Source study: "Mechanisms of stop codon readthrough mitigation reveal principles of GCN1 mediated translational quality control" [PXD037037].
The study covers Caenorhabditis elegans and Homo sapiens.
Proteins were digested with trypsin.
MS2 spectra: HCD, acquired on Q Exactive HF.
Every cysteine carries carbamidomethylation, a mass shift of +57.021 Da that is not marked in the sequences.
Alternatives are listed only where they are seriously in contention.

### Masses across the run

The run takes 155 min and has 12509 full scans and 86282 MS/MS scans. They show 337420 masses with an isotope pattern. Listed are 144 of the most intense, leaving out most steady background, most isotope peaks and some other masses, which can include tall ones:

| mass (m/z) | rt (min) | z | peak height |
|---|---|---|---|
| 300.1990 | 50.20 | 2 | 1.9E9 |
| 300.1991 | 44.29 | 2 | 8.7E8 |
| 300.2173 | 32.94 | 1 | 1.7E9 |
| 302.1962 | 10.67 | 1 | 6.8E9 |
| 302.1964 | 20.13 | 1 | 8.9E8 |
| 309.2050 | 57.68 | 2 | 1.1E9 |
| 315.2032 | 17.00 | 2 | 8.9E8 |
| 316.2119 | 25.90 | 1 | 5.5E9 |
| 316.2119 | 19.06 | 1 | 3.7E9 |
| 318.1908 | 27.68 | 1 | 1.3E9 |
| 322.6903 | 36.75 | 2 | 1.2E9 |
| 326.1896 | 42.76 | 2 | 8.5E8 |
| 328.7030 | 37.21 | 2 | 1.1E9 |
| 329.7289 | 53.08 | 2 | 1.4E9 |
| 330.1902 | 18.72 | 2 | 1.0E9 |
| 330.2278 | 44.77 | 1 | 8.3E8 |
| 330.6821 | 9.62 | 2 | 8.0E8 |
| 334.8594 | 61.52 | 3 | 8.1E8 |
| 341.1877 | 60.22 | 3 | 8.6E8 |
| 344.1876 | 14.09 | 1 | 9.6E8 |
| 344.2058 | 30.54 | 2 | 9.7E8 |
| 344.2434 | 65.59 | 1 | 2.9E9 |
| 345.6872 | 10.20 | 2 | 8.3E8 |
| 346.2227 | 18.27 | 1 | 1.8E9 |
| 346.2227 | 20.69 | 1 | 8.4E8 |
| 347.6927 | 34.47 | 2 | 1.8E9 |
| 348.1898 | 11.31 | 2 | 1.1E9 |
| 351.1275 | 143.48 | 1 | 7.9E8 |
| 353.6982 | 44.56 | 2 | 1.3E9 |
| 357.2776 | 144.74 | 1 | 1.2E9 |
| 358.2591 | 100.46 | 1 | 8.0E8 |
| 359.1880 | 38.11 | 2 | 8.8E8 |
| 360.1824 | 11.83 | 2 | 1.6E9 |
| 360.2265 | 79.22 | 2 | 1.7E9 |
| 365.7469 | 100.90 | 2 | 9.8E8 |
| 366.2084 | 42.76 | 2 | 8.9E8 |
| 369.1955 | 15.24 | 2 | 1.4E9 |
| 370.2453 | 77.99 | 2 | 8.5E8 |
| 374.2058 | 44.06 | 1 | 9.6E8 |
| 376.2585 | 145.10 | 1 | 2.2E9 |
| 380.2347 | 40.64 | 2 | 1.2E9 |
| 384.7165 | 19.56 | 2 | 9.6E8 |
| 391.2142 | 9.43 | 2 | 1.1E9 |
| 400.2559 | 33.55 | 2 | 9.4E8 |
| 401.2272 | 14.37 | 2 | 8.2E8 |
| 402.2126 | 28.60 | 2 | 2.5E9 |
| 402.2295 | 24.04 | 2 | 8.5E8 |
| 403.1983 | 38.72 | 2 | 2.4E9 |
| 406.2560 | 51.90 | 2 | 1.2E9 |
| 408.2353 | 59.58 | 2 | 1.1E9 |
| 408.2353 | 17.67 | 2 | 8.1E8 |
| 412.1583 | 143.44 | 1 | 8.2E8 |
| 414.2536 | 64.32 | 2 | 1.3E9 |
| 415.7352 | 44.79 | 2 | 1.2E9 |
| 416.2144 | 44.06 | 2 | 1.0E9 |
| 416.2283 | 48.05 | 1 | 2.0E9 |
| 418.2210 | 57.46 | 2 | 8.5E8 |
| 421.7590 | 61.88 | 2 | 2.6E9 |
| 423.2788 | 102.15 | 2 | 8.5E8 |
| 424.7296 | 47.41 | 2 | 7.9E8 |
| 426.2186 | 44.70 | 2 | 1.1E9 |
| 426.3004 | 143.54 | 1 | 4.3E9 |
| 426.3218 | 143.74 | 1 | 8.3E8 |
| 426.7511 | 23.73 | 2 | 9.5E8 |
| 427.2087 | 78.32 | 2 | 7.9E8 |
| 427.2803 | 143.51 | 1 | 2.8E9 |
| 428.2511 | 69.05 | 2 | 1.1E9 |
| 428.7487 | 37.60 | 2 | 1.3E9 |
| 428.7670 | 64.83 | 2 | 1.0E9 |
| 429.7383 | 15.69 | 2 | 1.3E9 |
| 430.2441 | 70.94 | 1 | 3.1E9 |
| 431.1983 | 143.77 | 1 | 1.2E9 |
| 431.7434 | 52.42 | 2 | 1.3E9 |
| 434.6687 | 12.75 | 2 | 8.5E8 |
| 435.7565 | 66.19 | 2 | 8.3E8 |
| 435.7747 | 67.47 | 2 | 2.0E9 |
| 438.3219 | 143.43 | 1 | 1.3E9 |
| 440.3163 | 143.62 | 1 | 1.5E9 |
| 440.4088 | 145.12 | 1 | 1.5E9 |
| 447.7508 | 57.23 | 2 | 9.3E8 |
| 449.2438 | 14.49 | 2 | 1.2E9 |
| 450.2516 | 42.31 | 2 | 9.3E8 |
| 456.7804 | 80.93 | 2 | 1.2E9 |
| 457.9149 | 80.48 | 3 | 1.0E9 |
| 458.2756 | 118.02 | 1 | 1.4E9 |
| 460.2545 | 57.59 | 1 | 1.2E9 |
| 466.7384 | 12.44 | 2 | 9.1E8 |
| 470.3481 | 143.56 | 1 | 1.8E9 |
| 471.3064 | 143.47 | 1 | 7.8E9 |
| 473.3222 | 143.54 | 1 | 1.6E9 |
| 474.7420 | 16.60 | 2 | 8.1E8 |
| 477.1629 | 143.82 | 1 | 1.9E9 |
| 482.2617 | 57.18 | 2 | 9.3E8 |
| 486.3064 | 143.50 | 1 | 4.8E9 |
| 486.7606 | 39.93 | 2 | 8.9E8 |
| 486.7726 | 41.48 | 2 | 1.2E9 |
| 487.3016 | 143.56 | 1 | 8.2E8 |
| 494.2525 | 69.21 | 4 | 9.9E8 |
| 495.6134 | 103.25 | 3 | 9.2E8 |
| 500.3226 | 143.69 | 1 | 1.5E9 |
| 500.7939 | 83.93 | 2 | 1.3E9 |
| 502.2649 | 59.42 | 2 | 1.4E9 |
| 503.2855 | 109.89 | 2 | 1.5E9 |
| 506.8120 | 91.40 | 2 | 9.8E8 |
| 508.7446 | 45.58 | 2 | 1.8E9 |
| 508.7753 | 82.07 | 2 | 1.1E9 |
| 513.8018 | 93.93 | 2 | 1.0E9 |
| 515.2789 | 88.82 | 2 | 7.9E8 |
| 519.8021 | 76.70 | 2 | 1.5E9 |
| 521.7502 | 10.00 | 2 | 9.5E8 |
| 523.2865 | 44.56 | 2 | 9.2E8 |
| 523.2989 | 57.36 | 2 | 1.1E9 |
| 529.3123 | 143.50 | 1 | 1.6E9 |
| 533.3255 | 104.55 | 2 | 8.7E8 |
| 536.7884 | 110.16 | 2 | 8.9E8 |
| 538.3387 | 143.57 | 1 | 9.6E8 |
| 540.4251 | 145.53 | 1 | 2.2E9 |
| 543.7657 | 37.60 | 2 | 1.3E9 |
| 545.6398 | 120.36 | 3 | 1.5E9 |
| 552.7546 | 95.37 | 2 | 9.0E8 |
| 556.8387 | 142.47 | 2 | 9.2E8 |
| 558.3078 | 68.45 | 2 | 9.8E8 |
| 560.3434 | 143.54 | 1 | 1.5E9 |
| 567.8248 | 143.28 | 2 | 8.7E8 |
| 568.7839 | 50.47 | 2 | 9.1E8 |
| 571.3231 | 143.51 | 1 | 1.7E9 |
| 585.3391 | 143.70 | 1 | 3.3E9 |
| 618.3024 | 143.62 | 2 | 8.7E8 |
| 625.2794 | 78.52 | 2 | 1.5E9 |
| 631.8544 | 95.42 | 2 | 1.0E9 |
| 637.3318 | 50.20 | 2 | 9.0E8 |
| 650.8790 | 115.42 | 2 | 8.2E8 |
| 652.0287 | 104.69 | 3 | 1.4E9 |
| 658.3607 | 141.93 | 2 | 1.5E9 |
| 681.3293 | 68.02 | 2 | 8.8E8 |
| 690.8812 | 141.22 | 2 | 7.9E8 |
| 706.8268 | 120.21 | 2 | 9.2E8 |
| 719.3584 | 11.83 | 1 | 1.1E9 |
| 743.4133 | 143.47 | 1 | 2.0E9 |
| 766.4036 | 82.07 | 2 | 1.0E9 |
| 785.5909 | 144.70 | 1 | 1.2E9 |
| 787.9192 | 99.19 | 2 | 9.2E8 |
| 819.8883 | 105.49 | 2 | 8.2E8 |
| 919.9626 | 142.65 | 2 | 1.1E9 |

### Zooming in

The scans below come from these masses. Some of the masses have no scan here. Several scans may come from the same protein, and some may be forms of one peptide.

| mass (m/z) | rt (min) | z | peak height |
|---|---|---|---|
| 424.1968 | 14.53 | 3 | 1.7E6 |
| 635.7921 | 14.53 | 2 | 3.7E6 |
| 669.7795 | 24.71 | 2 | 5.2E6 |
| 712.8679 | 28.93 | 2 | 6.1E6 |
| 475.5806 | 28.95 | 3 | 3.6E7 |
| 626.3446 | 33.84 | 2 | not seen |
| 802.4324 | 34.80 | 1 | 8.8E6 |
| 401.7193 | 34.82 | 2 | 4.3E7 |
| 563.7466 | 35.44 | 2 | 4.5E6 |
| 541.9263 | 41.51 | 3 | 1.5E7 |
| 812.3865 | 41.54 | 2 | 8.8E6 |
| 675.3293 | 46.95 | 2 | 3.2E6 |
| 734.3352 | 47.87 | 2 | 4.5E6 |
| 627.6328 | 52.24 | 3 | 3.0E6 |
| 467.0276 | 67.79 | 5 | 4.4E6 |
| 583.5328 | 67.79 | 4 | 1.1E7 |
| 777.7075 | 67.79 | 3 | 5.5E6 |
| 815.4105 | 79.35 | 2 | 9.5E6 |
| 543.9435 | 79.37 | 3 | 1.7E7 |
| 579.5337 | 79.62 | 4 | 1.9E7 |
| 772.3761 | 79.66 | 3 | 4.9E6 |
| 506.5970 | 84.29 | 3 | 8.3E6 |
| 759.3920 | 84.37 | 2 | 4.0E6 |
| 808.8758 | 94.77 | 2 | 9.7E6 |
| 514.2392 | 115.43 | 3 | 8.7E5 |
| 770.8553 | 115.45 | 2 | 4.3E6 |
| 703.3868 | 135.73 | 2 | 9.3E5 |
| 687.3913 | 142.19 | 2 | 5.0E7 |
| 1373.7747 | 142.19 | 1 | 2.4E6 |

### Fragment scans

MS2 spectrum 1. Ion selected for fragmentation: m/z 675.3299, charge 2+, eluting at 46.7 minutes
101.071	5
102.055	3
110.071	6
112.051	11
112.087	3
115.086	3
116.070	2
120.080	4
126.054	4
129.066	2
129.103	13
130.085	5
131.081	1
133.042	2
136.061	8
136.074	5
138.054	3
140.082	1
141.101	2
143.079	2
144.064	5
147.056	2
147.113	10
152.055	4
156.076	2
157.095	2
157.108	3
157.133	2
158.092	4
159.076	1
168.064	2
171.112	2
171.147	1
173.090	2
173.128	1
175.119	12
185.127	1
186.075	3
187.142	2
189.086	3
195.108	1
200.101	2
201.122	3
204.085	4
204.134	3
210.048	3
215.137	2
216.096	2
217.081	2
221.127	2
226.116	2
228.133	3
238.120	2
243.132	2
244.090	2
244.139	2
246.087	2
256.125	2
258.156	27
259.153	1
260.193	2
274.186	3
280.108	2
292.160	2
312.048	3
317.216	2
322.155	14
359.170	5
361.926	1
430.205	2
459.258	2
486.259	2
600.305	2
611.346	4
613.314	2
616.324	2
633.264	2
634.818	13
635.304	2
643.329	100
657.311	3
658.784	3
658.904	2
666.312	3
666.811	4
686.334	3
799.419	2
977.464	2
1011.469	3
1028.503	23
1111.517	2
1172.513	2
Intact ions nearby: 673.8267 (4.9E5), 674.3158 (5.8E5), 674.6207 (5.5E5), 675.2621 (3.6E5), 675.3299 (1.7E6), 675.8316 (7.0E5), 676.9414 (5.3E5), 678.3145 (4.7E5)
Peak annotations: none
Top candidate: not identified

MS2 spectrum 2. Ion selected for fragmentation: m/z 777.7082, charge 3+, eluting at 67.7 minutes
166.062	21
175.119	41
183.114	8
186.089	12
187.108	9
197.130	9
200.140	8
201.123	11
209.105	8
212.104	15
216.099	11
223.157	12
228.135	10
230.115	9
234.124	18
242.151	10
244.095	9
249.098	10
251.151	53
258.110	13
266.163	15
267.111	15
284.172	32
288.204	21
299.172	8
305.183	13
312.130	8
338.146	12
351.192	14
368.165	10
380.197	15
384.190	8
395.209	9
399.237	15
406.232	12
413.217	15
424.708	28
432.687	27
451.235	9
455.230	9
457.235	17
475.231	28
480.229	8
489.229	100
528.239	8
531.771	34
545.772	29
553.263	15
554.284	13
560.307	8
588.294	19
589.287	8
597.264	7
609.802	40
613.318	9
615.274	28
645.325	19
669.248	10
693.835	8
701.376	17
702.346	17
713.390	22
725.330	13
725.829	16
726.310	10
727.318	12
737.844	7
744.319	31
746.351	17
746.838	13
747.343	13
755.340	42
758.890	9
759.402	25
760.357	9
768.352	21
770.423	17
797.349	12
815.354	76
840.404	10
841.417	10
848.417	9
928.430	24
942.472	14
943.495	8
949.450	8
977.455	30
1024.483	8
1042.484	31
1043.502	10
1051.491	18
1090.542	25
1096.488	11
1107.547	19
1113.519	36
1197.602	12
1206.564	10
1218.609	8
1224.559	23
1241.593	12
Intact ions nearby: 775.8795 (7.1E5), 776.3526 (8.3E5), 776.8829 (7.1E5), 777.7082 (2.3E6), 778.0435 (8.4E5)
Peak annotations: 186.089 int(AN) | 200.140 int(NL-CO) | 209.105 int(AH) | 223.157 a2 | 228.135 int(NL) | 242.151 int(IQ) | 249.098 int(HE-H2O) | 251.151 b2 | 266.163 y2-H2O | 267.111 int(HE) | 284.172 y2 | 299.172 int(ANL) | 338.146 int(HEA) | 351.192 b6²⁺ | 380.197 b3 | 395.209 y3-H2O | 413.217 y3 | 424.708 b7²⁺ | 451.235 b4 | 480.229 b8-H2O²⁺ | 489.229 b8²⁺ | 528.239 y4 | 545.772 b9²⁺ | 588.294 b5 | 597.264 y5-H2O | 609.802 b10²⁺ | 615.274 y5 | 645.325 b11²⁺ | 693.835 b12-NH3²⁺ | 701.376 b6 | 702.346 b12²⁺ | 726.310 y6-H2O | 744.319 y6 | 758.890 b13²⁺ | 797.349 y7-H2O | 815.354 y7 | 848.417 b7 | 928.430 y8 | 977.455 b8 | 1024.483 b18²⁺ | 1042.484 y9 | 1090.542 b9 | 1096.488 y10-NH3 | 1113.519 y10 | 1218.609 b10 | 1224.559 y11-NH3 | 1241.593 y11
Top candidate: IHEAHLM[+15.9949]EIQANLAESDEHK, 99%
Source protein: Myosin-11 (nmy-1, Q20641)

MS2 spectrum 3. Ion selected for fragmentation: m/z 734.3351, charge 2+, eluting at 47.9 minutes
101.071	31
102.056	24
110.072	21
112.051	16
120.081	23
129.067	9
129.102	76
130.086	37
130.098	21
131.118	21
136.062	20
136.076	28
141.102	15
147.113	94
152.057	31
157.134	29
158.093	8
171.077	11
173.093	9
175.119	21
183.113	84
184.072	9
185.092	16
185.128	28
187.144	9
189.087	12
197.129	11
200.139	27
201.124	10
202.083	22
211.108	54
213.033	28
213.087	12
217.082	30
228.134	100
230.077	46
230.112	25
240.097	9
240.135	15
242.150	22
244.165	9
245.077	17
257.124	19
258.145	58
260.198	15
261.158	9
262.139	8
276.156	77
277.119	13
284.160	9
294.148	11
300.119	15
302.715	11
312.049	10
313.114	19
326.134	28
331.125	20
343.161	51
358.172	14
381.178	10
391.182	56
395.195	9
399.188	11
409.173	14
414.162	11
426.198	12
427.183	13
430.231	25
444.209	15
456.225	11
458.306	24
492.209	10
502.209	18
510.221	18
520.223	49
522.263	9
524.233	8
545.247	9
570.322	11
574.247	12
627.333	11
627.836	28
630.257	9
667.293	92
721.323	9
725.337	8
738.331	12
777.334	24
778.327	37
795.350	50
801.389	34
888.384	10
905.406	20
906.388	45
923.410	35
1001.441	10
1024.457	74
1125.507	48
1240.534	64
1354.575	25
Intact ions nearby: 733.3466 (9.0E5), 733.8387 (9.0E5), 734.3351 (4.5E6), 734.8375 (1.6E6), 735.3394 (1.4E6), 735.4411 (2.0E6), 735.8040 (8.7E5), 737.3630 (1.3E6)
Peak annotations: 101.071 immonium Q | 102.056 immonium E | 120.081 immonium F | 129.102 y1-H2O | 130.086 y1-NH3 | 147.113 y1 | 189.087 int(DT-CO) | 200.139 a2 | 202.083 int(ND-CO) | 211.108 b2-NH3 | 217.082 int(DT) | 228.134 b2 | 230.077 int(ND) | 230.112 int(TQ) | 245.077 int(ED) | 257.124 int(QQ) | 258.145 y2-H2O | 276.156 y2 | 277.119 int(FE) | 313.114 int(NDT-H2O) | 326.134 b3-NH3 | 331.125 int(NDT) | 343.161 b3 | 358.172 int(TQQ) | 391.182 y3 | 426.198 b4-H2O | 427.183 b4-NH3 | 444.209 b4 | 502.209 y4-H2O | 520.223 y4 | 667.293 y5 | 777.334 y6-H2O | 778.327 y6-NH3 | 795.350 y6 | 905.406 y7-H2O | 906.388 y7-NH3 | 923.410 y7 | 1024.457 y8 | 1125.507 y9 | 1240.534 y10 | 1354.575 y11
Top candidate: LNDTTQQFEDEK, 99%
Source protein: Myosin-11 (nmy-1, Q20641)

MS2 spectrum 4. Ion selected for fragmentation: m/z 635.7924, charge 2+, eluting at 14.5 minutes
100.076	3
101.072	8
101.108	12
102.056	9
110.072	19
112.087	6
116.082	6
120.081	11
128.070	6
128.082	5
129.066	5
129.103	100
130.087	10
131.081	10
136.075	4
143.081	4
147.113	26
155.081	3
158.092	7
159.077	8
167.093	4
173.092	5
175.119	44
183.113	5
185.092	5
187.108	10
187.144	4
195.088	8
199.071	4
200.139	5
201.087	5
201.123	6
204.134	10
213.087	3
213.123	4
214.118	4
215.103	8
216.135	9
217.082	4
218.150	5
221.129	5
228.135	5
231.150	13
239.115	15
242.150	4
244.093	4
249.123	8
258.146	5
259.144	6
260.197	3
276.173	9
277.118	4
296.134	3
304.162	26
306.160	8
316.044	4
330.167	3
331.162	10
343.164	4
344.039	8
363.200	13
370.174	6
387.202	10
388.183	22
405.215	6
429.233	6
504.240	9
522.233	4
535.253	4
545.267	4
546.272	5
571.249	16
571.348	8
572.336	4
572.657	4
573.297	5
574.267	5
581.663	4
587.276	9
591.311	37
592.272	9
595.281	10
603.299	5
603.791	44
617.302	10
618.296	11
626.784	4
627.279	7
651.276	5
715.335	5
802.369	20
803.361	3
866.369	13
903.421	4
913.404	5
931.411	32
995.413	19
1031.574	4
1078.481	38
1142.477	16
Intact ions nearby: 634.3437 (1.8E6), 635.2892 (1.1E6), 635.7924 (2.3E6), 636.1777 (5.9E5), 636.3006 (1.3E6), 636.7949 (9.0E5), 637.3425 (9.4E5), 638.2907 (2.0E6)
Peak annotations: 101.072 immonium Q | 101.108 a1 | 102.056 immonium E | 112.087 immonium R-NH3 | 120.081 immonium F | 158.092 y1-NH3 | 175.119 y1 | 259.144 b2-NH3 | 276.173 b2 | 304.162 y2 | 387.202 b3-H2O | 388.183 b3-NH3 | 405.215 b3 | 504.240 y4 | 587.276 y5-CH4SO | 603.791 precursor-CH4SO²⁺ | 626.784 precursor-H2O²⁺ | 627.279 precursor-NH3²⁺ | 651.276 y5 | 715.335 y6-CH4SO | 802.369 y7-CH4SO | 866.369 y7 | 903.421 b8-CH4SO | 931.411 y8-CH4SO | 995.413 y8 | 1078.481 y9-CH4SO | 1142.477 y9
Top candidate: KFESQM[+15.9949]AEER, 99%
Source protein: Myosin-11 (nmy-1, Q20641)

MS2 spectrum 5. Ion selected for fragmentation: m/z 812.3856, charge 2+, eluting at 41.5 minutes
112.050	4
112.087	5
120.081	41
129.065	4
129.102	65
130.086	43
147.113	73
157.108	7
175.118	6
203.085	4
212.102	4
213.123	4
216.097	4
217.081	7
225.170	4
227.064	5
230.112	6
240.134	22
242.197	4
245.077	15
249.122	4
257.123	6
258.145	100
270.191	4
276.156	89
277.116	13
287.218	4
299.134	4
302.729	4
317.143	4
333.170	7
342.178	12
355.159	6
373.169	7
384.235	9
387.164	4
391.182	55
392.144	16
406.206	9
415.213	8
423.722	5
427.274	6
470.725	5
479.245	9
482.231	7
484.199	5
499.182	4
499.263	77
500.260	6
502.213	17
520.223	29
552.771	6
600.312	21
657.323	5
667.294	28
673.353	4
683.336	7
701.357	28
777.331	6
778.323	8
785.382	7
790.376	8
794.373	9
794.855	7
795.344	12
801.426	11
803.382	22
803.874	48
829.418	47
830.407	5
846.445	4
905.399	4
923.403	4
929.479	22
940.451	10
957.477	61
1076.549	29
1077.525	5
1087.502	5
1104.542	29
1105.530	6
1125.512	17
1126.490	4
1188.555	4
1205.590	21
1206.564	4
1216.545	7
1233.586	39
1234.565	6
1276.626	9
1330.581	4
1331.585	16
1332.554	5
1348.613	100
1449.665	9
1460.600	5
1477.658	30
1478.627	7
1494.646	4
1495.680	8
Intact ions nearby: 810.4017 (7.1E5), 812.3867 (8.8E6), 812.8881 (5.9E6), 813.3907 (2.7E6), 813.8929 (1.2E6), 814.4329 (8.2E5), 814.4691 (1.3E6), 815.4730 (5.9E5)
Relative to scan 3, the neutral mass is about 156.10 Da heavier. The peaks in common include that scan's y1, y2, y3, y4, y5, y6, y7 and y9. Moved by the same mass: that scan's b2 to 384.235 (b3 here), b3 to 499.263 (b4 here), b4 to 600.312 (b5 here).
Peak annotations: 112.087 immonium R-NH3 | 120.081 immonium F | 129.102 y1-H2O | 130.086 y1-NH3 | 147.113 y1 | 212.102 int(TQ-H2O) | 217.081 int(DT) | 227.064 int(ED-H2O) | 230.112 int(TQ) | 242.197 a2 | 245.077 int(ED) | 249.122 int(FE-CO) | 257.123 int(QQ) | 258.145 y2-H2O | 270.191 b2 | 276.156 y2 | 277.116 int(FE) | 342.178 b6-H2O²⁺ | 373.169 y3-H2O | 384.235 b3 | 391.182 y3 | 392.144 int(FED) | 406.206 b7-H2O²⁺ | 415.213 b7²⁺ | 470.725 b8-NH3²⁺ | 479.245 b8²⁺ | 482.231 b4-NH3 | 499.263 b4 | 502.213 y4-H2O | 520.223 y4 | 552.771 b9²⁺ | 600.312 b5 | 667.294 y5 | 701.357 b6 | 778.323 y6-NH3 | 795.344 y6 | 801.426 a7 | 803.382 precursor-H2O²⁺ | 803.874 precursor-NH3²⁺ | 829.418 b7 | 905.399 y7-H2O | 923.403 y7 | 929.479 a8 | 940.451 b8-NH3 | 957.477 b8 | 1076.549 a9 | 1104.542 b9 | 1125.512 y9 | 1205.590 a10 | 1233.586 b10 | 1331.585 b11-NH3 | 1348.613 b11 | 1449.665 a12 | 1477.658 b12
Top candidate: RLNDTTQQFEDEK, 99%
Source protein: Myosin-11 (nmy-1, Q20641)

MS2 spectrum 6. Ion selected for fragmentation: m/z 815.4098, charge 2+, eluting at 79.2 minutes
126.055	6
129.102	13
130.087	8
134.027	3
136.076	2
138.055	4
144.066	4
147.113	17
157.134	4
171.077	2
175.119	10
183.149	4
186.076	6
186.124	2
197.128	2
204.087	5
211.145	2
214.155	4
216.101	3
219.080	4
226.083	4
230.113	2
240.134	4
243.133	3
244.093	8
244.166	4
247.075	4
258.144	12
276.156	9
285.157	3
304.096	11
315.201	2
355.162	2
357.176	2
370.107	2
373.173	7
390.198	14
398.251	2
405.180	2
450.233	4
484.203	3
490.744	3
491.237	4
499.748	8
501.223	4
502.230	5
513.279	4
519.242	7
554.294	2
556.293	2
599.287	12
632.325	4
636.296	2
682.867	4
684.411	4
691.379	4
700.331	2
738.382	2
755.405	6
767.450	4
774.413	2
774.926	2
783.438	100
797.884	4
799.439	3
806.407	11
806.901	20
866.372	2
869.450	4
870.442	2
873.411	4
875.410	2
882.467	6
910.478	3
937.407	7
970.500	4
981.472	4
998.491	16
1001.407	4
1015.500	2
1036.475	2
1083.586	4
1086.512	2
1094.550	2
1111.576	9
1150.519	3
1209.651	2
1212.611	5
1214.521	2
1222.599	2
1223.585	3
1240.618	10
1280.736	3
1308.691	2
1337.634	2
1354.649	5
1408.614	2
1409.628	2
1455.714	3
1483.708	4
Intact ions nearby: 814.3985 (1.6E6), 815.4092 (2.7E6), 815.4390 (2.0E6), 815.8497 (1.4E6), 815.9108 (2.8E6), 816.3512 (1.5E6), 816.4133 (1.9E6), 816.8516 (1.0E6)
Peak annotations: 129.102 y1-H2O | 130.087 y1-NH3 | 147.113 y1 | 214.155 a2 | 258.144 y2-H2O | 276.156 y2 | 357.176 int(LEN) | 373.173 y3-NH3 | 390.198 y3 | 398.251 b3 | 490.744 b8-H2O²⁺ | 491.237 b8-NH3²⁺ | 499.748 b8²⁺ | 513.279 b4 | 519.242 y4 | 556.293 b9²⁺ | 632.325 y5 | 738.382 b6-NH3 | 755.405 b6 | 806.407 precursor-H2O²⁺ | 806.901 precursor-NH3²⁺ | 869.450 b7 | 875.410 y7 | 970.500 a8 | 981.472 b8-NH3 | 998.491 b8 | 1083.586 a9 | 1094.550 b9-NH3 | 1111.576 b9 | 1222.599 b10-H2O | 1223.585 b10-NH3 | 1240.618 b10 | 1337.634 b11-NH3 | 1354.649 b11 | 1455.714 a12 | 1483.708 b12
Top candidate: QIRDLENELENEK, 99%
Source protein: Myosin-11 (nmy-1, Q20641)
Likely co-fragmented peptide: DMGLNVAM[+15.9949]M[+15.9949]ADSTSR/2 at m/z 815.85, with 175.119 y1 | 247.075 b2 | 304.096 b3 | 450.233 y4 | 636.296 y6 | 1001.407 y9 | 1214.521 y11

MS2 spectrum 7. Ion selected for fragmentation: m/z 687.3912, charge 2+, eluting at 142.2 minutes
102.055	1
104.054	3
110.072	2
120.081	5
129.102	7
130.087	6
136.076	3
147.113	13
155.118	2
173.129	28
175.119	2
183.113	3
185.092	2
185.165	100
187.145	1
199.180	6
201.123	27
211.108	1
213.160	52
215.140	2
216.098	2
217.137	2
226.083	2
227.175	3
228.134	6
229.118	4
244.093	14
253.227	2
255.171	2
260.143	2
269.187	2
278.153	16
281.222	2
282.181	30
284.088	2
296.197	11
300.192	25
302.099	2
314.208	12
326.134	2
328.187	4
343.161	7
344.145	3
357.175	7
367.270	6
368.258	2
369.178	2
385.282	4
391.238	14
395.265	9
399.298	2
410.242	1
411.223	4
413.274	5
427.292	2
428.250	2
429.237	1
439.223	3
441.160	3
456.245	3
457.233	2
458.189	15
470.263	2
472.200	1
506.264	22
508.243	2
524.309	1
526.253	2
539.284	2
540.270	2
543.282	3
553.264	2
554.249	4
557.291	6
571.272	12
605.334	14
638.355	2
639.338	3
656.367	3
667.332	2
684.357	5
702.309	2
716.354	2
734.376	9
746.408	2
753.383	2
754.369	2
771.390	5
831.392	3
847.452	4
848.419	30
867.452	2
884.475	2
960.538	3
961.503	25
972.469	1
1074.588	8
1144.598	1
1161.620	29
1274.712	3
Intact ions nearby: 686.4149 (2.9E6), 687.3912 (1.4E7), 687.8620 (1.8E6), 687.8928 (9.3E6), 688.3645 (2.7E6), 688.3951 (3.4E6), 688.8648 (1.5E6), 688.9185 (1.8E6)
Peak annotations: 102.055 immonium E | 104.054 immonium M | 129.102 y1-H2O | 130.087 y1-NH3 | 147.113 y1 | 173.129 int(LS-CO) | 183.113 int(LS-H2O) | 185.165 a2 | 199.180 int(LL-CO) | 201.123 int(LS) | 211.108 int(EV-H2O) | 213.160 b2 | 216.098 int(NE-CO) | 226.083 int(NE-H2O) | 227.175 int(LL) | 228.134 int(LN) | 229.118 int(EV) | 244.093 int(NE) | 260.143 y2-H2O | 278.153 y2 | 282.181 b3-H2O | 296.197 int(LSL-H2O) | 300.192 b3 | 314.208 int(LSL) | 326.134 int(EVD-H2O) | 328.187 int(VDI) | 343.161 int(NEV) | 344.145 int(EVD) | 357.175 int(LNE) | 385.282 a4 | 391.238 y3 | 395.265 b4-H2O | 413.274 b4 | 427.292 int(LSLL) | 428.250 int(SLLN) | 456.245 int(LNEV) | 457.233 int(EVDI) | 458.189 int(NEVD) | 470.263 int(LLNE) | 506.264 y4 | 605.334 y5 | 734.376 y6 | 831.392 y7-NH3 | 848.419 y7 | 961.503 y8 | 1074.588 y9 | 1144.598 y10-NH3 | 1161.620 y10 | 1274.712 y11
Top candidate: VLSLLNEVDIMK, 99%
Source protein: Myosin-11 (nmy-1, Q20641)
Likely co-fragmented peptide: EGDILTLLESER/2 at m/z 687.86, with 175.119 y1 | 302.099 b3 | 746.408 y6 | 847.452 y7 | 960.538 y8

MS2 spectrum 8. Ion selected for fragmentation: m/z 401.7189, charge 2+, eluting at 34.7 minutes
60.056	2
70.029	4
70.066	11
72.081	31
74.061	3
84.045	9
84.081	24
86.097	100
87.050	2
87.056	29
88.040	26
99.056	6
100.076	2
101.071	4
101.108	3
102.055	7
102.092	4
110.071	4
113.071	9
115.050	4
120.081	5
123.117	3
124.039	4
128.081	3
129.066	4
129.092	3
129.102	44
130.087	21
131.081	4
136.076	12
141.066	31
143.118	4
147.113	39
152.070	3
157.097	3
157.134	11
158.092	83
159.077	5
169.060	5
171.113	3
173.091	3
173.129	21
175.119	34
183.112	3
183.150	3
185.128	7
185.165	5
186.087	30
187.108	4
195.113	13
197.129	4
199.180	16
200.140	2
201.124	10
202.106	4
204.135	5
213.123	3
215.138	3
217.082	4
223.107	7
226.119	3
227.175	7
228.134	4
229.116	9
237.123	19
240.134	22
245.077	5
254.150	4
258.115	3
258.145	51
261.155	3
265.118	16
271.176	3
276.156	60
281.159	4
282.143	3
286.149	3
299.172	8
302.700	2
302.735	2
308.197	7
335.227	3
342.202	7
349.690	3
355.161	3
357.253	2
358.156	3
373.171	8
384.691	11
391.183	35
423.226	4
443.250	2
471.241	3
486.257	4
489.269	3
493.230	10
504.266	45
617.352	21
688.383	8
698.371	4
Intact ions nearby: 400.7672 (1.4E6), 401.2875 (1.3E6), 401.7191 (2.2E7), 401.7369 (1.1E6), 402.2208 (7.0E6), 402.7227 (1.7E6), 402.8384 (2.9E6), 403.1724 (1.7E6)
Peak annotations: 84.045 immonium E-H2O | 84.081 immonium K-NH3 | 86.097 immonium L/I | 87.056 a1 | 88.040 immonium D | 101.108 immonium K | 102.055 immonium E | 129.102 y1-H2O | 130.087 y1-NH3 | 147.113 y1 | 157.134 int(AL-CO) | 158.092 a2 | 169.060 b2-NH3 | 185.128 int(AL) | 186.087 b2 | 199.180 int(LL-CO) | 201.124 int(LD-CO) | 217.082 int(DE-CO) | 227.175 int(LL) | 229.116 int(LD) | 245.077 int(DE) | 258.145 y2-H2O | 271.176 a3 | 276.156 y2 | 281.159 b3-H2O | 282.143 b3-NH3 | 299.172 b3 | 342.202 int(LLD) | 373.171 y3-H2O | 391.183 y3 | 486.257 y4-H2O | 504.266 y4 | 617.352 y5 | 688.383 y6
Top candidate: NALLDEK, 95%
Source protein: Myosin-11 (nmy-1, Q20641)

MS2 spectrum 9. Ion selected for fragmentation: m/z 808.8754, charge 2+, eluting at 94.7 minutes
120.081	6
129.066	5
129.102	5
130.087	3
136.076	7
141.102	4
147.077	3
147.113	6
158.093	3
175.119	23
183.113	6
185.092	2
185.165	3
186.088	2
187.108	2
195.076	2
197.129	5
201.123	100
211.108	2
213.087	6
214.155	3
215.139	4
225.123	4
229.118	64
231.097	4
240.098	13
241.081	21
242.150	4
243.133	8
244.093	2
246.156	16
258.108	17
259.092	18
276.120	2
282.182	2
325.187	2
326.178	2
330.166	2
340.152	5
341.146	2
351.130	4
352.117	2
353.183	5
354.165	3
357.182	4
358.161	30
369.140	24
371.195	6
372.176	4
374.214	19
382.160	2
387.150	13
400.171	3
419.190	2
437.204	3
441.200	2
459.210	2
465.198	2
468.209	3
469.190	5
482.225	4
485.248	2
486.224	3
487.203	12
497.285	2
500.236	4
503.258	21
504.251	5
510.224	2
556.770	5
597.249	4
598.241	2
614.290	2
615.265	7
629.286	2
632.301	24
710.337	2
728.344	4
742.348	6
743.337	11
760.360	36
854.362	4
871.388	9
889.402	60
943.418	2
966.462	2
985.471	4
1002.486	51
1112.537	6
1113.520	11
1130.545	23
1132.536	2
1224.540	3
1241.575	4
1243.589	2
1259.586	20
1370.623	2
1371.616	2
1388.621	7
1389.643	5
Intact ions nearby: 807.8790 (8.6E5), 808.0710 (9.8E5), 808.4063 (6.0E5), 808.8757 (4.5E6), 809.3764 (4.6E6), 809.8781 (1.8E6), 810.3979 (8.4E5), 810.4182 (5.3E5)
Peak annotations: 158.093 y1-NH3 | 175.119 y1 | 201.123 a2 | 211.108 b2-H2O | 214.155 int(QL-CO) | 215.139 int(LE-CO) | 225.123 int(LE-H2O) | 229.118 b2 | 231.097 int(EE-CO) | 240.098 int(EQ-H2O) | 241.081 int(EE-H2O) | 242.150 int(QL) | 243.133 int(LE) | 246.156 y2 | 258.108 int(EQ) | 259.092 int(EE) | 330.166 a3 | 340.152 b3-H2O | 353.183 int(EQL-H2O) | 354.165 int(LEE-H2O) | 358.161 b3 | 369.140 int(EEQ-H2O) | 371.195 int(EQL) | 372.176 int(LEE) | 374.214 y3 | 387.150 int(EEQ) | 459.210 a4 | 469.190 b4-H2O | 485.248 y4-H2O | 487.203 b4 | 500.236 int(LEEQ) | 503.258 y4 | 556.770 y9-H2O²⁺ | 597.249 b5-H2O | 598.241 b5-NH3 | 614.290 y5-H2O | 615.265 b5 | 632.301 y5 | 710.337 b6-H2O | 728.344 b6 | 742.348 y6-H2O | 743.337 y6-NH3 | 760.360 y6 | 871.388 y7-H2O | 889.402 y7 | 1002.486 y8 | 1112.537 y9-H2O | 1113.520 y9-NH3 | 1130.545 y9 | 1241.575 y10-H2O | 1259.586 y10 | 1370.623 y11-H2O | 1371.616 y11-H2O isotope | 1388.621 y11
Top candidate: DLEEQLEQEEQAR, 99%
Source protein: Myosin-11 (nmy-1, Q20641)

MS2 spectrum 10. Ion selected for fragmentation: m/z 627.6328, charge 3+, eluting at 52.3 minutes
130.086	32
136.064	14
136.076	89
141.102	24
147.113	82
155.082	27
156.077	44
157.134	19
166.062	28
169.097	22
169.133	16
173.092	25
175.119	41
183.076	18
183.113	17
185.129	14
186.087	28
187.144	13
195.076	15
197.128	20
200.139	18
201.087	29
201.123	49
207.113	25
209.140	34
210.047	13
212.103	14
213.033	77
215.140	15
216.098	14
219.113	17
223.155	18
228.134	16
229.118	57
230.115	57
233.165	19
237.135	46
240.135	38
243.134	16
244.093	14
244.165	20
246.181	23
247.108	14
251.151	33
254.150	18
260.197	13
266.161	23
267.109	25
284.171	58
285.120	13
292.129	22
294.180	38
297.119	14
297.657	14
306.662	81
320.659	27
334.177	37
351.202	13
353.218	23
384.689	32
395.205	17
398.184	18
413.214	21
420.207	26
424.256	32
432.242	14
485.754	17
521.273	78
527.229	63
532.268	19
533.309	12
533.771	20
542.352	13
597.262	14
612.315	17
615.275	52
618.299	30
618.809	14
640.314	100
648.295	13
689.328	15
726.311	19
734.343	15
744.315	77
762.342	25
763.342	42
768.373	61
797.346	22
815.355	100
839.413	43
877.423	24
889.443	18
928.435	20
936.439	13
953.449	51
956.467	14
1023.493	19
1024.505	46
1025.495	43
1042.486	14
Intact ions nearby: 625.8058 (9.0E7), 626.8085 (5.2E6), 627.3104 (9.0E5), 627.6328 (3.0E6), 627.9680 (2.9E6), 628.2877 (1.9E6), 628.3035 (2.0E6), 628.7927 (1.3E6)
Compared with scan 2, this peptide measures about 450.23 Da lighter. The peaks in common include scan 2's y2, y3, y5, y6, y7, y8 and y9. Shifted by that mass, divided by the ion's charge: scan 2's b6 to 251.151 (b2 here), b7 to 398.184 (b3 here), b8 to 527.229 (b4 here), b9 to 640.314 (b5 here), b9²⁺ to 320.659 (b5²⁺ here).
Peak annotations: 130.086 y1-NH3 | 147.113 y1 | 207.113 y3²⁺ | 223.155 a2 | 251.151 b2 | 266.161 y2-H2O | 284.171 y2 | 320.659 b5²⁺ | 384.689 b6²⁺ | 395.205 y3-H2O | 398.184 b3 | 413.214 y3 | 420.207 b7²⁺ | 527.229 b4 | 533.771 b9²⁺ | 597.262 y5-H2O | 612.315 a5 | 615.275 y5 | 640.314 b5 | 726.311 y6-H2O | 744.315 y6 | 768.373 b6 | 797.346 y7-H2O | 815.355 y7 | 839.413 b7 | 928.435 y8 | 953.449 b8 | 1042.486 y9
Top candidate: HLM[+15.9949]EIQANLAESDEHK, 99%
Source protein: Myosin-11 (nmy-1, Q20641)

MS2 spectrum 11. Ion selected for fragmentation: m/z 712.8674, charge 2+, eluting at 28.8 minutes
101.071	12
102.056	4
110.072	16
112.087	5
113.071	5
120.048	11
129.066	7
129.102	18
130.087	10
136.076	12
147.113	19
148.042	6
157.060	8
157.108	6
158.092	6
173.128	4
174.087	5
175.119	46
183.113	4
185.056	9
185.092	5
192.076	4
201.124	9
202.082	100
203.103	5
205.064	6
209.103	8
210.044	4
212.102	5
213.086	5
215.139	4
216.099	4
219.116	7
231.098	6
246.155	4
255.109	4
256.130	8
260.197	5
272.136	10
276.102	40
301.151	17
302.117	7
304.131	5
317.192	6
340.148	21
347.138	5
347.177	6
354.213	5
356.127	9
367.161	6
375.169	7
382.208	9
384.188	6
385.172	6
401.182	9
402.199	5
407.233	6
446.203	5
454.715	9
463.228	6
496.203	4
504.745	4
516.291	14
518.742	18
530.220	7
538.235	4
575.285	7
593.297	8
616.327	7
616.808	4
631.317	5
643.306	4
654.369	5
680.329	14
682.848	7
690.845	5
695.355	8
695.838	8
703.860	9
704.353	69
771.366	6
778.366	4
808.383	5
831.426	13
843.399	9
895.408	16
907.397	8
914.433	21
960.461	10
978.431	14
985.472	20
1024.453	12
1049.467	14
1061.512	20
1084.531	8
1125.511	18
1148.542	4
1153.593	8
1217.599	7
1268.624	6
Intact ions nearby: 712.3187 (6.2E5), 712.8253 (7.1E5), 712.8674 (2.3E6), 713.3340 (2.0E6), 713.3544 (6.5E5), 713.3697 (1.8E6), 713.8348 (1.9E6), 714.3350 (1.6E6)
Peak annotations: 101.071 immonium Q | 102.056 immonium E | 110.072 immonium H | 112.087 immonium R-NH3 | 157.108 y1-H2O | 158.092 y1-NH3 | 175.119 y1 | 255.109 b2-NH3 | 272.136 b2 | 401.182 b3 | 446.203 b7-NH3²⁺ | 454.715 b7²⁺ | 518.742 b8²⁺ | 530.220 b4 | 575.285 b9²⁺ | 616.808 b10-H2O²⁺ | 643.306 b5 | 654.369 y5 | 703.860 precursor-H2O²⁺ | 704.353 precursor-NH3²⁺ | 771.366 b6 | 1153.593 y9 | 1268.624 y10
Top candidate: RDEELQHQLTR, 99%
Source protein: Myosin-11 (nmy-1, Q20641)
Likely co-fragmented peptide: SNVTESQSGEM[+15.9949]LK/2 at m/z 713.33, with 147.113 y1 | 202.082 b2 | 260.197 y2 | 301.151 b3 | 402.199 b4 | 407.233 y3 | 593.297 y5 | 680.329 y6 | 808.383 y7 | 1125.511 y10

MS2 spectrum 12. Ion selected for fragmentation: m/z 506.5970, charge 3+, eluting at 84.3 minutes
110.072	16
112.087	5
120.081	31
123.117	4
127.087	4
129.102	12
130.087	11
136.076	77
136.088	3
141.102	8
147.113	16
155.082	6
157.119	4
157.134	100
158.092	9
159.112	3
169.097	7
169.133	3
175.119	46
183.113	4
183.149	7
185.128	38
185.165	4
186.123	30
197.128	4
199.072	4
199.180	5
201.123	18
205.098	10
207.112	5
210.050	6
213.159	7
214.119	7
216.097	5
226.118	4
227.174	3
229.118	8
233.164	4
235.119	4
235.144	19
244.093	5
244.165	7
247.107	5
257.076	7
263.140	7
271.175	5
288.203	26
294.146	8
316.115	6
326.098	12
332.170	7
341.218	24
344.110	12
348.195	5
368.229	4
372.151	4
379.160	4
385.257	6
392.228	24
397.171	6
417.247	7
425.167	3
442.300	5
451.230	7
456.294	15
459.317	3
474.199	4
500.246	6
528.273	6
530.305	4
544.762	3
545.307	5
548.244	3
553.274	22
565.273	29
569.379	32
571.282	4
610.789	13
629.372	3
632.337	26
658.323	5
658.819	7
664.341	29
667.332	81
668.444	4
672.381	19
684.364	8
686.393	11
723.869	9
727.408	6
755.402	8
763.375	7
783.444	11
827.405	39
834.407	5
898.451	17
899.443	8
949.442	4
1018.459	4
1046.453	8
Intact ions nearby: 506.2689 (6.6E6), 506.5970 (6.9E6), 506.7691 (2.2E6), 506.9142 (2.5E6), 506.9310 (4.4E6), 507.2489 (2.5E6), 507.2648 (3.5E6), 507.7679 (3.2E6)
Peak annotations: 112.087 immonium R-NH3 | 157.134 a2 | 158.092 y1-NH3 | 175.119 y1 | 185.128 b2 | 271.175 y2-NH3 | 288.203 y2 | 417.247 y3 | 500.246 int(LDRD) | 528.273 y4-NH3 | 544.762 y9-NH3²⁺ | 545.307 y4 | 553.274 y9²⁺ | 610.789 y10²⁺ | 632.337 y5 | 658.323 y11-H2O²⁺ | 658.819 y11-NH3²⁺ | 667.332 y11²⁺ | 684.364 b6 | 723.869 y12²⁺ | 727.408 a7 | 755.402 b7 | 763.375 y6 | 834.407 y7 | 949.442 y8
Top candidate: ALLDRDAMSQELR, 99%
Source protein: Myosin-11 (nmy-1, Q20641)
Likely co-fragmented peptide: DLPGVQNLR/2 at m/z 506.28, with 229.118 b2 | 530.305 y4 | 629.372 y5 | 686.393 y6 | 783.444 y7

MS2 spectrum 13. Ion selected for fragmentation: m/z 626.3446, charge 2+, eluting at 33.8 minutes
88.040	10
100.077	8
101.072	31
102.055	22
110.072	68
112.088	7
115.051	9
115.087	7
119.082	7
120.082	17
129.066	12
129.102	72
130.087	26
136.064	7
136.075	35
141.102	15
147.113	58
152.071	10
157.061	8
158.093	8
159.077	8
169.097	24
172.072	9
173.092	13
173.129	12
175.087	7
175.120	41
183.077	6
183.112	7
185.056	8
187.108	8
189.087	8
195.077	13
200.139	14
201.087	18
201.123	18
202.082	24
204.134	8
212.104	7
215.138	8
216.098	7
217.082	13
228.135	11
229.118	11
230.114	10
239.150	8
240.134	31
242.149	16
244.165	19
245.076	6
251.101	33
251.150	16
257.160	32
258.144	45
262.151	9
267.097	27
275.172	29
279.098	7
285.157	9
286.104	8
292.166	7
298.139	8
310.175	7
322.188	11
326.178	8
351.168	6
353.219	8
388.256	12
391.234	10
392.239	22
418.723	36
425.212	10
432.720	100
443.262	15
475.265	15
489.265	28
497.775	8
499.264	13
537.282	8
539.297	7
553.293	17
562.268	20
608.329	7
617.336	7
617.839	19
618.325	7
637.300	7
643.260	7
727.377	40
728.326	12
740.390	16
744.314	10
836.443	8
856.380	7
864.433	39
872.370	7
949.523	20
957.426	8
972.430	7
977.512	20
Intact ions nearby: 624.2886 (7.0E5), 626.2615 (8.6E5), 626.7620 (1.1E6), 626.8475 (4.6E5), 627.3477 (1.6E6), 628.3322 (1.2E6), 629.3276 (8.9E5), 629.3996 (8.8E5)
Peak annotations: 88.040 immonium D | 101.072 immonium Q | 102.055 immonium E | 110.072 immonium H | 112.088 immonium R-NH3 | 129.102 y1-H2O | 130.087 y1-NH3 | 147.113 y1 | 200.139 a2 | 228.135 b2 | 257.160 y2-H2O | 258.144 y2-NH3 | 275.172 y2 | 388.256 y3 | 432.720 b7²⁺ | 489.265 b8²⁺ | 499.264 b4 | 553.293 b9²⁺ | 617.336 precursor-H2O²⁺ | 727.377 b6 | 836.443 a7 | 864.433 b7 | 949.523 a8 | 977.512 b8
Top candidate: NLRDVEHLQK, 99%
Source protein: Myosin-11 (nmy-1, Q20641)

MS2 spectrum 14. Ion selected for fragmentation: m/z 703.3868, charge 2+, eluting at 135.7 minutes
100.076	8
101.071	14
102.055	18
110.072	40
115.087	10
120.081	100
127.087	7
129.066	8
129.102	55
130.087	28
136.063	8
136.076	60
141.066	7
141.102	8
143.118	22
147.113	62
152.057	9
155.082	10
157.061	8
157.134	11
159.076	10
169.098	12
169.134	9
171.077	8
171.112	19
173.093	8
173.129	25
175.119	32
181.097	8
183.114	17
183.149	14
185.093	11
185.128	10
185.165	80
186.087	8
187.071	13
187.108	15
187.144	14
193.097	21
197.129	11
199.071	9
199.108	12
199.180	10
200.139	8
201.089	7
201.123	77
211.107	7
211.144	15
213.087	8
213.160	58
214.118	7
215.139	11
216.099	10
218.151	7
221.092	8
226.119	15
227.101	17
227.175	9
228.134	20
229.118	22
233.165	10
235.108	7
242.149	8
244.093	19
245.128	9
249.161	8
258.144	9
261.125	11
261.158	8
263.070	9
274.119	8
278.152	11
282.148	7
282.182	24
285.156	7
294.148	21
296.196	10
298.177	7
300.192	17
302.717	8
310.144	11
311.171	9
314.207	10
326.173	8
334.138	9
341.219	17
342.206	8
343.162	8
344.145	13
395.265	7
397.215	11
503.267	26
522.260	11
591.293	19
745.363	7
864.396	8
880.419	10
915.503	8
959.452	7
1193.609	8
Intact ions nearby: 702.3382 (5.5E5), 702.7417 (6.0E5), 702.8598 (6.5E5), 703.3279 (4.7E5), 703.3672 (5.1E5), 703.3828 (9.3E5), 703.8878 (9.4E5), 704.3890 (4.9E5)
Peak annotations: 102.055 immonium E | 129.102 y1-H2O | 130.087 y1-NH3 | 147.113 y1 | 185.165 a2 | 213.160 b2 | 282.182 b3-H2O | 300.192 b3 | 310.144 y2 | 395.265 b4-H2O | 1193.609 y10
Top candidate: VLSLLNEVDIM[+31.9898]K, 35%
Source protein: Myosin-11 (nmy-1, Q20641), if the peptide is right

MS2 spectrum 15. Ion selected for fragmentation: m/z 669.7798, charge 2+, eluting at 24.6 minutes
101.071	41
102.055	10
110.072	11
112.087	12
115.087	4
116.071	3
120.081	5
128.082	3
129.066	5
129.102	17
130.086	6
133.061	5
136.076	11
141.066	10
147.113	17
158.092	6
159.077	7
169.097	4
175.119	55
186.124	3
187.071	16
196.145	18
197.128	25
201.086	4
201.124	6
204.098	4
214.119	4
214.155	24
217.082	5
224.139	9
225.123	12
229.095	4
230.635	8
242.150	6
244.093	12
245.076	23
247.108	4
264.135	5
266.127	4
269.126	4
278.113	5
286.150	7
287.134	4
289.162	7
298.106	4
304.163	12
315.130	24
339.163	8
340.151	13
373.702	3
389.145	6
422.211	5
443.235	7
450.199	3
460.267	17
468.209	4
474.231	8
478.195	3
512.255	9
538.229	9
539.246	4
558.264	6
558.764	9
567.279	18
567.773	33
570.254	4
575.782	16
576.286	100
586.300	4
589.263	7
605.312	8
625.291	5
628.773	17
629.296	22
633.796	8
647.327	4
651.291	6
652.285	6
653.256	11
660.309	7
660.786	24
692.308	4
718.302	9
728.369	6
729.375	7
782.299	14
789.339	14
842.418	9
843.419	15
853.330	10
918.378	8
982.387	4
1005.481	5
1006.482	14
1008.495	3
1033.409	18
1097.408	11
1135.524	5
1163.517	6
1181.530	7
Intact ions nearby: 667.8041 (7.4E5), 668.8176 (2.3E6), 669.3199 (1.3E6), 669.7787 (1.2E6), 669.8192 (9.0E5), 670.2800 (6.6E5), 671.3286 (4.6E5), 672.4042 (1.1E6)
Peak annotations: 101.071 a1 | 102.055 immonium E | 112.087 immonium R-NH3 | 158.092 y1-NH3 | 175.119 y1 | 214.155 a2 | 224.139 b2-H2O | 225.123 b2-NH3 | 242.150 b2 | 339.163 b3-H2O | 340.151 b3-NH3 | 468.209 b4-H2O | 474.231 y4-CH4SO | 538.229 y4 | 539.246 b5-H2O | 653.256 y5 | 718.302 y6-CH4SO | 782.299 y6 | 789.339 y7-CH4SO | 853.330 y7 | 918.378 y8-CH4SO | 982.387 y8 | 1033.409 y9-CH4SO | 1097.408 y9
Top candidate: QLDEAEDEM[+15.9949]SR, 99%
Source protein: Myosin-11 (nmy-1, Q20641)

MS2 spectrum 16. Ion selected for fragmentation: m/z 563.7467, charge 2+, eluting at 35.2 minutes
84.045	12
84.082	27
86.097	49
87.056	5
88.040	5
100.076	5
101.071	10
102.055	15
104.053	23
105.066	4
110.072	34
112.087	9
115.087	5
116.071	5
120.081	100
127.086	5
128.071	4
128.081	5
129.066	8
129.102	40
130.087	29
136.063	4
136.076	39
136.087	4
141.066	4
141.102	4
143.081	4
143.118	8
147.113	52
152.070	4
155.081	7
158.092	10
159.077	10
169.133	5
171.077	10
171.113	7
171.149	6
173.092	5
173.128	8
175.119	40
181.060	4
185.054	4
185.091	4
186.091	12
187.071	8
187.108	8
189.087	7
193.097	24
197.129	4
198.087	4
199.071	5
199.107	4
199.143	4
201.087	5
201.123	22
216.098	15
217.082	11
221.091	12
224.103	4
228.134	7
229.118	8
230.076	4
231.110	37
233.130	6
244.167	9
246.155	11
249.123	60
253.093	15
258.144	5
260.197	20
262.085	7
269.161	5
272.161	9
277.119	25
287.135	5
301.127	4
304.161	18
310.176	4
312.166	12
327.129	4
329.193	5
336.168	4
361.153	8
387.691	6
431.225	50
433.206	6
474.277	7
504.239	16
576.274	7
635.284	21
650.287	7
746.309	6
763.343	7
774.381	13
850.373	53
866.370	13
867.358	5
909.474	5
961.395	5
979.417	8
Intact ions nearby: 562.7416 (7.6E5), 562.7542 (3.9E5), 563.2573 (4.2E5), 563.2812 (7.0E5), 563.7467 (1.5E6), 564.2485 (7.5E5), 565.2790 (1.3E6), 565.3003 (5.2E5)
Against scan 4, the neutral mass is about 144.09 Da lighter. Shared peaks include that scan's y1, y2 and y4.
Peak annotations: 84.045 immonium E-H2O | 101.071 immonium Q | 102.055 immonium E | 104.053 immonium M | 112.087 immonium R-NH3 | 120.081 immonium F | 158.092 y1-NH3 | 175.119 y1 | 249.123 a2 | 277.119 b2 | 287.135 y2-NH3 | 304.161 y2 | 433.206 y3 | 504.239 y4 | 635.284 y5 | 746.309 y6-NH3 | 763.343 y6 | 850.373 y7 | 961.395 y8-H2O | 979.417 y8
Top candidate: FESQMAEER, 99%
Source protein: Myosin-11 (nmy-1, Q20641)

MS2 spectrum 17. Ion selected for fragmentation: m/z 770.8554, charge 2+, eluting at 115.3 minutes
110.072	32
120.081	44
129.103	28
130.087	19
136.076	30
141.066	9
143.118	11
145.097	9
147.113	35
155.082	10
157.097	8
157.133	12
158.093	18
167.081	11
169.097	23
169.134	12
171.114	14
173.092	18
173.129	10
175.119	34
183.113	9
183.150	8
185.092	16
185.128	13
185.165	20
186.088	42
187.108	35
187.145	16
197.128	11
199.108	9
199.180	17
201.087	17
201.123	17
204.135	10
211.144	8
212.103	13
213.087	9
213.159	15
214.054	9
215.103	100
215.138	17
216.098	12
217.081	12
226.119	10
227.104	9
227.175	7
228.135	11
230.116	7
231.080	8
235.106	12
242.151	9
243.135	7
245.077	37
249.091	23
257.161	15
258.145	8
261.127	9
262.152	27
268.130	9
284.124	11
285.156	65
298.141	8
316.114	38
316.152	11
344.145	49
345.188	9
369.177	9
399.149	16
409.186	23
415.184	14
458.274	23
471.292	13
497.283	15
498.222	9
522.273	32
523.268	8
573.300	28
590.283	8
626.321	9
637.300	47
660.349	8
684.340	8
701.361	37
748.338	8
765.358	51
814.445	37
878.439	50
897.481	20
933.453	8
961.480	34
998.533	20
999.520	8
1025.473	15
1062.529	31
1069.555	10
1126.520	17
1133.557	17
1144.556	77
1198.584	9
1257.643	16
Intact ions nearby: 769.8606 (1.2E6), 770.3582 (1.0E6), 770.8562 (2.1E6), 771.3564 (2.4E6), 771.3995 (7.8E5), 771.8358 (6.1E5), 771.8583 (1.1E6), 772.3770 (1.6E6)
Peak annotations: 158.093 y1-NH3 | 175.119 y1 | 187.108 a2 | 215.103 b2 | 262.152 y2 | 316.114 int(DEA) | 316.152 a3 | 344.145 b3 | 345.188 y3-CH4SO | 409.186 y3 | 415.184 b4 | 458.274 y4-CH4SO | 498.222 b5-H2O | 522.273 y4 | 573.300 y5-CH4SO | 590.283 y10-H2O²⁺ | 637.300 y5 | 701.361 y6-CH4SO | 748.338 y6-NH3 | 765.358 y6 | 814.445 y7-CH4SO | 878.439 y7 | 961.480 y8-CH4SO | 1025.473 y8 | 1062.529 y9-CH4SO | 1126.520 y9 | 1133.557 y10-CH4SO
Top candidate: VDEATM[+15.9949]LQDLM[+15.9949]SR, 99%
Source protein: Myosin-11 (nmy-1, Q20641)
Likely co-fragmented peptide: NAVLPNSWYPAGPR/2 at m/z 771.40, with 186.088 b2 | 285.156 b3 | 497.283 y5 | 660.349 y6 | 1144.556 y10 | 1257.643 y11

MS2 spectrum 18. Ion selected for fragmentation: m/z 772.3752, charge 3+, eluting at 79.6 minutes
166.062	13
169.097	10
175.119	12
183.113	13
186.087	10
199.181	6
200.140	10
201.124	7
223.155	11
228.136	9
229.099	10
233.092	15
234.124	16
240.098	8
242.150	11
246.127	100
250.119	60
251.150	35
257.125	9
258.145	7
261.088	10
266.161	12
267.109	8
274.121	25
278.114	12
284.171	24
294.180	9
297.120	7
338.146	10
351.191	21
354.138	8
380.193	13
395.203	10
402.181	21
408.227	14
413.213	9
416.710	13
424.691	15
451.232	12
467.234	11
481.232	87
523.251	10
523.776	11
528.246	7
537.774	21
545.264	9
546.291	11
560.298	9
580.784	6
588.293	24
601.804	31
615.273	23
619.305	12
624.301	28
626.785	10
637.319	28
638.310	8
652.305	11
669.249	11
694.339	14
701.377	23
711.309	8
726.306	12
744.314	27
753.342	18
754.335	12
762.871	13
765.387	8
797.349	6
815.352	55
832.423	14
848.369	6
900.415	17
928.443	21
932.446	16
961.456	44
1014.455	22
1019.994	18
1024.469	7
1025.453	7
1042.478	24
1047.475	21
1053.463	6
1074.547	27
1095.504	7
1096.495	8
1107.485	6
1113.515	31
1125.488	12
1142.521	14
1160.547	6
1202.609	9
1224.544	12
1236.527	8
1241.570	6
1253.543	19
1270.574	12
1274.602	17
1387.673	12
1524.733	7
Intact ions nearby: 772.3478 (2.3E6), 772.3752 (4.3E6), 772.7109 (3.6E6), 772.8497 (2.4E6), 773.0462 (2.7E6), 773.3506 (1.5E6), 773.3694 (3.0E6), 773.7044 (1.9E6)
Compared with scan 2, the neutral mass is about 16.00 Da lighter. Shared peaks include that scan's y4, y5, y6, y7, y8, y9, y10 and y11. Moved by the same mass, divided by the ion's charge: that scan's b7 to 832.423, b7²⁺ to 416.710, b8 to 961.456, b8²⁺ to 481.232, b9 to 1074.547.
Peak annotations: 186.087 int(AN) | 200.140 int(NL-CO) | 223.155 a2 | 228.136 int(NL) | 242.150 int(IQ) | 251.150 b2 | 261.088 int(ME) | 266.161 y2-H2O | 267.109 int(HE) | 284.171 y2 | 338.146 int(HEA) | 351.191 b6²⁺ | 380.193 b3 | 395.203 y3-H2O | 413.213 y3 | 416.710 b7²⁺ | 451.232 b4 | 481.232 b8²⁺ | 528.246 y4 | 537.774 b9²⁺ | 560.298 a5 | 588.293 b5 | 601.804 b10²⁺ | 615.273 y5 | 637.319 b11²⁺ | 694.339 b12²⁺ | 701.377 b6 | 726.306 y6-H2O | 744.314 y6 | 797.349 y7-H2O | 815.352 y7 | 832.423 b7 | 928.443 y8 | 961.456 b8 | 1024.469 y9-H2O | 1025.453 y9-NH3 | 1042.478 y9 | 1074.547 b9 | 1095.504 y10-H2O | 1096.495 y10-NH3 | 1113.515 y10 | 1202.609 b10 | 1224.544 y11-NH3 | 1241.570 y11 | 1387.673 b12
Top candidate: IHEAHLMEIQANLAESDEHK, 99%
Source protein: Myosin-11 (nmy-1, Q20641)

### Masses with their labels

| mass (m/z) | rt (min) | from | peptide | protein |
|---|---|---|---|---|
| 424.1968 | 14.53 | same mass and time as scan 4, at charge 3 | KFESQM[+15.9949]AEER | nmy-1 |
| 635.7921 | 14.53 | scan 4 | KFESQM[+15.9949]AEER | nmy-1 |
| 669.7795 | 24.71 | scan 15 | QLDEAEDEM[+15.9949]SR | nmy-1 |
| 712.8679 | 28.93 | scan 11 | RDEELQHQLTR | nmy-1 |
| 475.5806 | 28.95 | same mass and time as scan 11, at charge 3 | RDEELQHQLTR | nmy-1 |
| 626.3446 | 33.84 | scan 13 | NLRDVEHLQK | nmy-1 |
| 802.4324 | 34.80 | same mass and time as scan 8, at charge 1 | NALLDEK | nmy-1 |
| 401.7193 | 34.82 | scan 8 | NALLDEK | nmy-1 |
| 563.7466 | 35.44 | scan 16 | FESQMAEER | nmy-1 |
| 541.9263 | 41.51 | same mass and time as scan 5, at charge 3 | RLNDTTQQFEDEK | nmy-1 |
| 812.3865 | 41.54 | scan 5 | RLNDTTQQFEDEK | nmy-1 |
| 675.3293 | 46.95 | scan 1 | no label | - |
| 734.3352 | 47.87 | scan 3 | LNDTTQQFEDEK | nmy-1 |
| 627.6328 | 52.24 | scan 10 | HLM[+15.9949]EIQANLAESDEHK | nmy-1 |
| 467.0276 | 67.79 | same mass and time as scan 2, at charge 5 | IHEAHLM[+15.9949]EIQANLAESDEHK | nmy-1 |
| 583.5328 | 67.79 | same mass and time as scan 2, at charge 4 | IHEAHLM[+15.9949]EIQANLAESDEHK | nmy-1 |
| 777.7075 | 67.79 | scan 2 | IHEAHLM[+15.9949]EIQANLAESDEHK | nmy-1 |
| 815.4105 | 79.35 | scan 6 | QIRDLENELENEK | nmy-1 |
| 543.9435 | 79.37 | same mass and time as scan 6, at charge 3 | QIRDLENELENEK | nmy-1 |
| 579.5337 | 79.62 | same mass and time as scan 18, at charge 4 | IHEAHLMEIQANLAESDEHK | nmy-1 |
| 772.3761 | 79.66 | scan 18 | IHEAHLMEIQANLAESDEHK | nmy-1 |
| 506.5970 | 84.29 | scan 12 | ALLDRDAMSQELR | nmy-1 |
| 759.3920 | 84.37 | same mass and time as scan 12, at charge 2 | ALLDRDAMSQELR | nmy-1 |
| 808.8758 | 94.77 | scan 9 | DLEEQLEQEEQAR | nmy-1 |
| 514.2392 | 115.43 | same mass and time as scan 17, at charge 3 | VDEATM[+15.9949]LQDLM[+15.9949]SR | nmy-1 |
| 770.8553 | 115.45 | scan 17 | VDEATM[+15.9949]LQDLM[+15.9949]SR | nmy-1 |
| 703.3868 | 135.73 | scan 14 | VLSLLNEVDIM[+31.9898]K (only a guess) | nmy-1, if the peptide is right |
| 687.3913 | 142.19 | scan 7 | VLSLLNEVDIMK | nmy-1 |
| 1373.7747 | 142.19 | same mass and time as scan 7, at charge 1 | VLSLLNEVDIMK | nmy-1 |

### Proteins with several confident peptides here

- Scans 2, 3, 4, 5, 6, 7, 8, 9, 10, 11, 12, 13, 15, 16, 17 and 18: 15 peptides of Myosin-11 (nmy-1, Q20641). These scans cover residues 953-965, 1087-1097, 1158-1170, 1255-1274, 1345-1351, 1394-1403, 1449-1458, 1464-1476, 1482-1493, 1594-1606, 1844-1856 and 1879-1889 of its 1963 residues. Scan 14 may belong here too.